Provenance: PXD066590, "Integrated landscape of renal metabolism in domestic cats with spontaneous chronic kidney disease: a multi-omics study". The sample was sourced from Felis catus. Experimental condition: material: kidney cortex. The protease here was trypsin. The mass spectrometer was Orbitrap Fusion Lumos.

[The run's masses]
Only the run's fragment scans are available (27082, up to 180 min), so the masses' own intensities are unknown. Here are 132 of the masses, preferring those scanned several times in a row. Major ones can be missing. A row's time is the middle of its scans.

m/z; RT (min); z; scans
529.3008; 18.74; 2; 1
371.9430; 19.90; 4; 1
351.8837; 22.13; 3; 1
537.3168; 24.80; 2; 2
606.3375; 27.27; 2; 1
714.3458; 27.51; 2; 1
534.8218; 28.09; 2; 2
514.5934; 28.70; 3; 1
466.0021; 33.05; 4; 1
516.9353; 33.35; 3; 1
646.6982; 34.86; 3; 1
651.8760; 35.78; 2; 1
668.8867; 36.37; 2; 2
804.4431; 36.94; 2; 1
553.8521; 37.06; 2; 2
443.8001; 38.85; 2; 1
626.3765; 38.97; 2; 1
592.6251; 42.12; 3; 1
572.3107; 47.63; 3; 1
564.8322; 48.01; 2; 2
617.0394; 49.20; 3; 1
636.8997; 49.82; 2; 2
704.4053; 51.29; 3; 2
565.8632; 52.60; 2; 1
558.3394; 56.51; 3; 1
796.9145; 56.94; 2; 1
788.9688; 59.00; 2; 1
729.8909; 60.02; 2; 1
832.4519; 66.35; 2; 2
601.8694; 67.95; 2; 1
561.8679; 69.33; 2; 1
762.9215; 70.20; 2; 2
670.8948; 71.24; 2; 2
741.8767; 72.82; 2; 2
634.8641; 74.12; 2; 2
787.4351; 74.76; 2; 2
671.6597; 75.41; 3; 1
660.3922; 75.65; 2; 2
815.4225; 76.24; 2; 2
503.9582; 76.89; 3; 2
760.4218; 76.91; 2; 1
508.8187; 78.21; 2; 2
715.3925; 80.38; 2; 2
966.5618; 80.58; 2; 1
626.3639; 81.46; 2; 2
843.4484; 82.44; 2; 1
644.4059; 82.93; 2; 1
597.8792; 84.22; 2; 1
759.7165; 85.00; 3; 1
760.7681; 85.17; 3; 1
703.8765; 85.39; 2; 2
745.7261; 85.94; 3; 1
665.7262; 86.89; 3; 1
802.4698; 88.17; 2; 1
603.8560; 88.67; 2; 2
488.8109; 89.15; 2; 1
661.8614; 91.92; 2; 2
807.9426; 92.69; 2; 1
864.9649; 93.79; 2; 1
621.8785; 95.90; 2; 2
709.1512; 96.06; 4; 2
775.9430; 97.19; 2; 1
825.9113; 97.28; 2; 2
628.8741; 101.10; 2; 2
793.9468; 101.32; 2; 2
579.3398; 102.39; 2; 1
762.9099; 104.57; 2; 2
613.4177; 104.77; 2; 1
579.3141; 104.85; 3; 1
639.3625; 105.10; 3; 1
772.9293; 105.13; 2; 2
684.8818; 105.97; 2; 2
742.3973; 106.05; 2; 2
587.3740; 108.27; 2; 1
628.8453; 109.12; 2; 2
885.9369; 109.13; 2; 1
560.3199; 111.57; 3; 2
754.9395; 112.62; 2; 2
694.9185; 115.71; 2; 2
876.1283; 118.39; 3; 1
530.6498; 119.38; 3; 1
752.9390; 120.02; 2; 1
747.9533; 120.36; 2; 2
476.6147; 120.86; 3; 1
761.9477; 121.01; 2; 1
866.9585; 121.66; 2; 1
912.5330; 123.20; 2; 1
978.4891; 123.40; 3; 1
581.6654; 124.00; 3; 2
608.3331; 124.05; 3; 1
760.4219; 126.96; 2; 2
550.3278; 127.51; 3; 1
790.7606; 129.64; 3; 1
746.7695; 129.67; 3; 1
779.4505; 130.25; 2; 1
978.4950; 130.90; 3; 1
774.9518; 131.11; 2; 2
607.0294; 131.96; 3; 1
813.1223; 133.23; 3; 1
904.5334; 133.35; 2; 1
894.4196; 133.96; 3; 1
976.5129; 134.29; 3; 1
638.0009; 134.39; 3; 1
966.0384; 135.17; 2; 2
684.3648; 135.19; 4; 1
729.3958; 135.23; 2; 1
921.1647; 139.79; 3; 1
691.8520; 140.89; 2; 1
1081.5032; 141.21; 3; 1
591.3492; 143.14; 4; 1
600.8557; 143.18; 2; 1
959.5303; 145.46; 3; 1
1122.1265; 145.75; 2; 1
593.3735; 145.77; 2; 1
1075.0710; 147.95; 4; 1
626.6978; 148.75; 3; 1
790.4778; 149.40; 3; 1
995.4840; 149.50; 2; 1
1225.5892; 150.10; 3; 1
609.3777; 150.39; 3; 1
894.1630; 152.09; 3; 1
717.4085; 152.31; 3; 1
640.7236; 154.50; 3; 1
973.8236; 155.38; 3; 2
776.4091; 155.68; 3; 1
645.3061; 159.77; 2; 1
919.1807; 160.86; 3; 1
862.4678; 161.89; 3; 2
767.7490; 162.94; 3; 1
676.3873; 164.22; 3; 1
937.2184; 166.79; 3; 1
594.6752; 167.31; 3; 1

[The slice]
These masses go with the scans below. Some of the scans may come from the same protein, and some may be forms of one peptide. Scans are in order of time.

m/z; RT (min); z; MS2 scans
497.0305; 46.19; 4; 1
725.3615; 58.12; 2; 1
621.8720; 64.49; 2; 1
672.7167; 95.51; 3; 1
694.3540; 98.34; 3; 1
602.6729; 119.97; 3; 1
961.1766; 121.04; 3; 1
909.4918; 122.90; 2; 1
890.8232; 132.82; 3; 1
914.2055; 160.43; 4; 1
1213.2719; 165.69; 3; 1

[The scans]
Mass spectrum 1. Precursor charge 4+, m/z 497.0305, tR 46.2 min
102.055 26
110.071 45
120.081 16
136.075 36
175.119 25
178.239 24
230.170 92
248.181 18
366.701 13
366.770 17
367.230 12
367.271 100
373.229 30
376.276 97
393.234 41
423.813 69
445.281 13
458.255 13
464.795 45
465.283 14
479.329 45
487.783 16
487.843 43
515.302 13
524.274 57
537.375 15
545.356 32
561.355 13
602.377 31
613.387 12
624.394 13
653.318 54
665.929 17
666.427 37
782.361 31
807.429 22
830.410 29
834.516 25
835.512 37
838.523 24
Peak labels: 376.28 y1 +K(+229.16), 367.27 y2^2+ +K(+229.16), 423.81 y3^2+ +L, 487.84 y4^2+ +Q, 545.36 y5^2+ +D, 602.38 y6^2+ +N, 393.23 b1 +(+229.16)-Y, 524.27 b2 +M, 653.32 b3 +E, 782.36 b4 +E, 479.33 y4-NH3^2+, 102.06 immonium E, 136.08 immonium Y, 230.17 intact tag
Peptide matches:
* (+229.16)-YMEENDQLK(+229.16)K(+229.16) (99%)

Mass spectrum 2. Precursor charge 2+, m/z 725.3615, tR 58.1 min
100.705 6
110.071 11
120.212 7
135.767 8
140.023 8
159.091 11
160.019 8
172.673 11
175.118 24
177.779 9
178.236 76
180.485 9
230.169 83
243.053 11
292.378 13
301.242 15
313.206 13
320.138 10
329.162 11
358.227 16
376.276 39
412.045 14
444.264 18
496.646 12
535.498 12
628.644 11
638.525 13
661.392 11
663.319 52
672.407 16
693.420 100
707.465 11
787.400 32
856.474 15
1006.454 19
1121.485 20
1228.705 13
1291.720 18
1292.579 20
Peak labels: 175.12 y1 +R, 663.32 y5, 1006.45 y8 +EVD, 1121.49 y9 +D, 444.26 b2 +(+229.16)-VD, 787.40 b5 +EVD, 301.24 a1, 159.09 immonium W, 230.17 intact tag
Peptide matches:
* (+229.16)-VDEVDSQSWR (90%)

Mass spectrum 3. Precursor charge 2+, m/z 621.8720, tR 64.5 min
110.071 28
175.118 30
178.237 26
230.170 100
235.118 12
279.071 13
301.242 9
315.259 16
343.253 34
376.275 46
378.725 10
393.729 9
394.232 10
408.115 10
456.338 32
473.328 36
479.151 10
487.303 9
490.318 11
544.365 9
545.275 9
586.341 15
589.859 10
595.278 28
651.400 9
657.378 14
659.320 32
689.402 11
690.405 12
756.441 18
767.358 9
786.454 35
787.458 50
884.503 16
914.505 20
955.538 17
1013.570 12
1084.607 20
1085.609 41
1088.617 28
Peak labels: 175.12 y1 +R, 487.30 y4 +QAL, 786.45 y7 +EAV, 393.73 y7^2+, 914.51 y8 +Q, 586.34 b3 +(+229.16)-VQE, 657.38 b4 +A, 756.44 b5 +V, 884.50 b6 +Q, 955.54 b7 +A, 301.24 a1, 230.17 intact tag
Peptide matches:
* (+229.16)-VQEAVQALR (99%)

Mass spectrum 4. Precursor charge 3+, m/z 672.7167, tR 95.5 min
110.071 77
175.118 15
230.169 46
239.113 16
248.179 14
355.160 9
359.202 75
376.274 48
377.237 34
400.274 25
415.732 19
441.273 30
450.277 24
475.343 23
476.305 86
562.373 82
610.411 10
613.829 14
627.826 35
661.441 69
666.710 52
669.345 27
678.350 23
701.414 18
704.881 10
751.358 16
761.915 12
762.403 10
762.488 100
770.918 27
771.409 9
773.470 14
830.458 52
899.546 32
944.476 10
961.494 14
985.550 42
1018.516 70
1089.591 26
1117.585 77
Peak labels: 376.27 y1 +K(+229.16), 475.34 y2 +V, 562.37 y3 +S, 661.44 y4 +V, 762.49 y5 +T, 899.55 y6 +H, 450.28 y6^2+, 770.92 y12^2+, 377.24 b1 +(+229.16)-F, 476.31 b2 +V, 701.41 b4 +PQ, 830.46 b5 +E, 961.49 b6 +M, 1018.52 b7 +G, 1117.59 b8 +V, 627.83 b9^2+ +H, 678.35 b10^2+ +T, 441.27 y6-H2O^2+, 761.92 y12-H2O^2+, 944.48 b6-NH3, 669.35 b10-H2O^2+, 1089.59 a8, 666.71 prec-H2O^3+, 239.11 HT internal, 355.16 PQE internal, 110.07 immonium H, 230.17 intact tag
Peptide matches:
* (+229.16)-FVPQEMGVHTVSVK(+229.16) (99%)

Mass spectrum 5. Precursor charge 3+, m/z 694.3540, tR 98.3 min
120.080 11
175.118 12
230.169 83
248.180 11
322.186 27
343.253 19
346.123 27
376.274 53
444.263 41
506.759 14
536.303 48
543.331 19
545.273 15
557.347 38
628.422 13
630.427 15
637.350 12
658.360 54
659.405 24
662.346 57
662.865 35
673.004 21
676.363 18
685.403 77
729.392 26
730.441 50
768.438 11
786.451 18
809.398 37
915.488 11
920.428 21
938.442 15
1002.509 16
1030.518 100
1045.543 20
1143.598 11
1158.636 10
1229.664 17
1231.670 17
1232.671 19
Peak labels: 376.27 y1 +K(+229.16), 536.30 y2 +C(+57.02), 637.35 y3 +T, 809.40 y5 +DG, 938.44 y6 +E, 444.26 b2 +(+229.16)-VD, 557.35 b3 +I, 685.40 b4 +Q, 786.45 b5 +T, 915.49 b6 +E, 1030.52 b7 +D, 1143.60 b8 +L, 676.36 y4-H2O, 920.43 y6-H2O, 768.44 b5-H2O, 346.12 TED internal, 230.17 intact tag
Peptide matches:
* (+229.16)-VDIQTEDLEDGTC(+57.02)K(+229.16) (99%)

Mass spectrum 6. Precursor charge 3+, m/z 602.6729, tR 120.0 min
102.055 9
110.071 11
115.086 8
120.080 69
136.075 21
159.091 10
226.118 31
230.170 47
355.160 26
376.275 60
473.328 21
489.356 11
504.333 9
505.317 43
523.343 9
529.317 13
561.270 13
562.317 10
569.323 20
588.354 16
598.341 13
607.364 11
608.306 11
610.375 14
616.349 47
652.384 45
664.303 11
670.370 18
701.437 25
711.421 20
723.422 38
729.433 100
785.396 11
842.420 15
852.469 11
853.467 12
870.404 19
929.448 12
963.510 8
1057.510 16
Peak labels: 376.28 y1 +K(+229.16), 505.32 y2 +E, 652.38 y3 +F, 723.42 y4 +A, 852.47 y5 +E, 529.32 b3 +(+229.16)-ELG, 616.35 b4 +S, 729.43 b5 +L, 598.34 b4-H2O, 711.42 b5-H2O, 588.35 a4, 701.44 a5, 226.12 PQ internal, 355.16 PQE internal, 102.06 immonium E, 120.08 immonium F, 230.17 intact tag, 853.47 y5 13C
Peptide matches:
* (+229.16)-ELGSLPQEAFEK(+229.16) (99%)

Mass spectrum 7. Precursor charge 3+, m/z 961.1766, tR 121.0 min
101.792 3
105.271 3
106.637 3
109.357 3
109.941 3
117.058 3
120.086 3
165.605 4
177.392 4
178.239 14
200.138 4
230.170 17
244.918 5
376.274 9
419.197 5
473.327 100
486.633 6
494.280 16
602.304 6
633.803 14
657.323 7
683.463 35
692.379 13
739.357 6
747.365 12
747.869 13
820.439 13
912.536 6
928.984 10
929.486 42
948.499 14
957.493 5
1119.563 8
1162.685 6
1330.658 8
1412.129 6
Peak labels: 376.27 y1 +K(+229.16), 473.33 y2 +P, 683.46 y4 +PI, 912.54 y7 +GGD, 494.28 b2 +(+229.16)-YT, 692.38 b4 +PT, 820.44 b5 +Q, 948.50 b6 +Q, 1119.56 b8 +GN, 1330.66 b10-CH4SO, 230.17 intact tag
Peptide matches:
* (+229.16)-YTPTQQGNM(+15.99)QVLVTYGGDPIPK(+229.16) (90%)

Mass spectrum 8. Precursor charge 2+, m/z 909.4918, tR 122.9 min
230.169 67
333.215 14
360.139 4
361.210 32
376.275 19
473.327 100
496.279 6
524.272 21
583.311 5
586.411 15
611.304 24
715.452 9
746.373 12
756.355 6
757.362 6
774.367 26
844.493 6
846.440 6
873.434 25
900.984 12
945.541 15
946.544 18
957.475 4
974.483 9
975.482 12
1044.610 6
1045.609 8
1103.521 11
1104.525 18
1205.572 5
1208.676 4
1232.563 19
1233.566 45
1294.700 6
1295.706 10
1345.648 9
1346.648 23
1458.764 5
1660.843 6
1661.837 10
Peak labels: 376.28 y1 +K(+229.16), 473.33 y2 +P, 586.41 y3 +L, 715.45 y4 +E, 844.49 y5 +E, 945.54 y6 +T, 1044.61 y7 +V, 1294.70 y9 +SY, 361.21 b1 +(+229.16)-M, 524.27 b2 +Y, 611.30 b3 +S, 774.37 b4 +Y, 873.43 b5 +V, 974.48 b6 +T, 1103.52 b7 +E, 1232.56 b8 +E, 1345.65 b9 +L, 756.36 b4-H2O, 333.22 a1, 496.28 a2, 583.31 a3, 746.37 a4, 360.14 TEE internal, 230.17 intact tag
Peptide matches:
* (+229.16)-MYSYVTEELPK(+229.16) (99%)

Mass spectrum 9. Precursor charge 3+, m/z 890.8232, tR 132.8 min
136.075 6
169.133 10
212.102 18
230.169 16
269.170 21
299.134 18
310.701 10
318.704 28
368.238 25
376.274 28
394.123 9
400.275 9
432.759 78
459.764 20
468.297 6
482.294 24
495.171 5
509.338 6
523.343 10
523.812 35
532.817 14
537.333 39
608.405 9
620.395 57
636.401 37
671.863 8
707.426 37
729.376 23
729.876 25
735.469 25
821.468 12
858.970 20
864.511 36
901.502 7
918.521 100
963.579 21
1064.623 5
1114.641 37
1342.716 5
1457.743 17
Peak labels: 376.27 y1 +K(+229.16), 523.34 y2 +F, 620.40 y3 +P, 310.70 y3^2+, 707.43 y4 +S, 821.47 y5 +N, 918.52 y6 +P, 459.76 y6^2+, 1114.64 y8 +PV, 400.28 b2 +(+229.16)-GL, 537.33 b3 +H, 269.17 b3^2+, 636.40 b4 +V, 318.70 b4^2+, 735.47 b5 +V, 368.24 b5^2+, 864.51 b6 +E, 432.76 b6^2+, 963.58 b7 +V, 482.29 b7^2+, 1064.62 b8 +T, 532.82 b8^2+, 1342.72 b10 +YD, 671.86 b10^2+, 1457.74 b11 +D, 729.38 b11^2+, 901.50 y6-NH3, 523.81 b8-H2O^2+, 509.34 a3, 608.41 a4, 212.10 PN internal, 299.13 PNS internal, 394.12 YDD internal, 495.17 TYDD internal, 136.08 immonium Y, 230.17 intact tag, 729.88 b11^2+ 13C
Peptide matches:
* (+229.16)-GLHVVEVTYDDVPVPNSPFK(+229.16) (99%)

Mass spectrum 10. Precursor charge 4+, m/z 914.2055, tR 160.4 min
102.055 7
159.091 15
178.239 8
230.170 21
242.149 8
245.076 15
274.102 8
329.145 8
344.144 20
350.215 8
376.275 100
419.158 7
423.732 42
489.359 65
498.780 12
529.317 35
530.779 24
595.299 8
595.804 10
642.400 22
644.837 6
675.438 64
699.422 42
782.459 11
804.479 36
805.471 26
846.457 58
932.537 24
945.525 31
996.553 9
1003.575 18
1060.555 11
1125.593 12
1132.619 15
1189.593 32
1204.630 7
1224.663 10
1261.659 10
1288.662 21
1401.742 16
Peak labels: 376.28 y1 +K(+229.16), 489.36 y2 +L, 675.44 y3 +W, 804.48 y4 +E, 932.54 y5 +Q, 1003.58 y6 +A, 1132.62 y7 +E, 1261.66 y8 +E, 529.32 b3 +(+229.16)-ALD, 642.40 b4 +I, 699.42 b5 +G, 846.46 b6 +M(+15.99), 945.53 b7 +V, 1060.56 b8 +D, 1189.59 b9 +E, 1288.66 b10 +V, 1401.74 b11 +L, 782.46 b6-CH4SO, 996.55 b8-CH4SO, 1125.59 b9-CH4SO, 1224.66 b10-CH4SO, 242.15 LQ internal, 245.08 DE internal, 274.10 SGE internal, 329.15 EAQ internal, 344.14 VDE internal, 419.16 GM(+15.99)VD internal, 102.06 immonium E, 159.09 immonium W, 230.17 intact tag
Peptide matches:
* (+229.16)-ALDIGM(+15.99)VDEVLQSSGETEC(+57.02)LEEAQEWLK(+229.16) (99%)

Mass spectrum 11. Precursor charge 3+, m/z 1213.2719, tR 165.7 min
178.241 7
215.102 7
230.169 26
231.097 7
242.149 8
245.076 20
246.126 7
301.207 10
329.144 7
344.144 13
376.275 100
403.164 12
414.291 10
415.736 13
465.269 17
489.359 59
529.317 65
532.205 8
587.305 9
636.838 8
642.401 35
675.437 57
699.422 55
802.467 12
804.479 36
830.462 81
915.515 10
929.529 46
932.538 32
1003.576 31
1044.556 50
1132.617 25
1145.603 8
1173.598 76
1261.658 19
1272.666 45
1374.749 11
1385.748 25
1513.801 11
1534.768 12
Against scan 10, the neutral mass is about 16.00 Da lighter. Recurring here: that scan's y1, y2, y3, y4, y5, y6, y7 and y8. Shifted by that mass: that scan's b6 to 830.46, b7 to 929.53, b8 to 1044.56, b9 to 1173.60, b10 to 1272.67.
Peak labels: 376.28 y1 +K(+229.16), 489.36 y2 +L, 675.44 y3 +W, 804.48 y4 +E, 932.54 y5 +Q, 1003.58 y6 +A, 1132.62 y7 +E, 1261.66 y8 +E, 1374.75 y9 +L, 1534.77 y10 +C(+57.02), 301.21 b1 +(+229.16)-A, 414.29 b2 +L, 529.32 b3 +D, 642.40 b4 +I, 699.42 b5 +G, 830.46 b6 +M, 929.53 b7 +V, 1044.56 b8 +D, 1173.60 b9 +E, 1272.67 b10 +V, 1385.75 b11 +L, 1513.80 b12 +Q, 915.52 y5-NH3, 802.47 a6, 1145.60 a9, 215.10 VD internal, 231.10 ET internal, 242.15 LQ internal, 245.08 DE internal, 329.14 EAQ internal, 344.14 VDE internal, 403.16 EC(+57.02)L internal, 532.21 EC(+57.02)LE internal, 230.17 intact tag
Peptide matches:
* (+229.16)-ALDIGMVDEVLQSSGETEC(+57.02)LEEAQEWLK(+229.16) (99%)

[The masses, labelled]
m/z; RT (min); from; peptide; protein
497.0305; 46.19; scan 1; (+229.16)-YMEENDQLK(+229.16)K(+229.16); BCAP31
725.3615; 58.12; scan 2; (+229.16)-VDEVDSQSWR; FLNB
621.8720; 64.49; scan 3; (+229.16)-VQEAVQALR; VARS2
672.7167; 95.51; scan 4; (+229.16)-FVPQEMGVHTVSVK(+229.16); FLNB
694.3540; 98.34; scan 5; (+229.16)-VDIQTEDLEDGTC(+57.02)K(+229.16); FLNB
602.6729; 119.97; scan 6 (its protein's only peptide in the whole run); (+229.16)-ELGSLPQEAFEK(+229.16); SMC3 (rests on one peptide)
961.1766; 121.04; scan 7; (+229.16)-YTPTQQGNM(+15.99)QVLVTYGGDPIPK(+229.16); FLNB
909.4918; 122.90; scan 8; (+229.16)-MYSYVTEELPK(+229.16); ESD
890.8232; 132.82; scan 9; (+229.16)-GLHVVEVTYDDVPVPNSPFK(+229.16); FLNB
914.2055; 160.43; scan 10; (+229.16)-ALDIGM(+15.99)VDEVLQSSGETEC(+57.02)LEEAQEWLK(+229.16); ECHDC1
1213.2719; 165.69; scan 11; (+229.16)-ALDIGMVDEVLQSSGETEC(+57.02)LEEAQEWLK(+229.16); ECHDC1

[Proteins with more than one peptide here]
- Scans 2, 4, 5, 7 and 9: 5 peptides of Calponin-homology (CH) domain-containing protein (FLNB, A0ABI7YC43). These scans cover residues 910-931, 1300-1319, 1464-1473, 2076-2089 and 2188-2201 of its 2633 residues.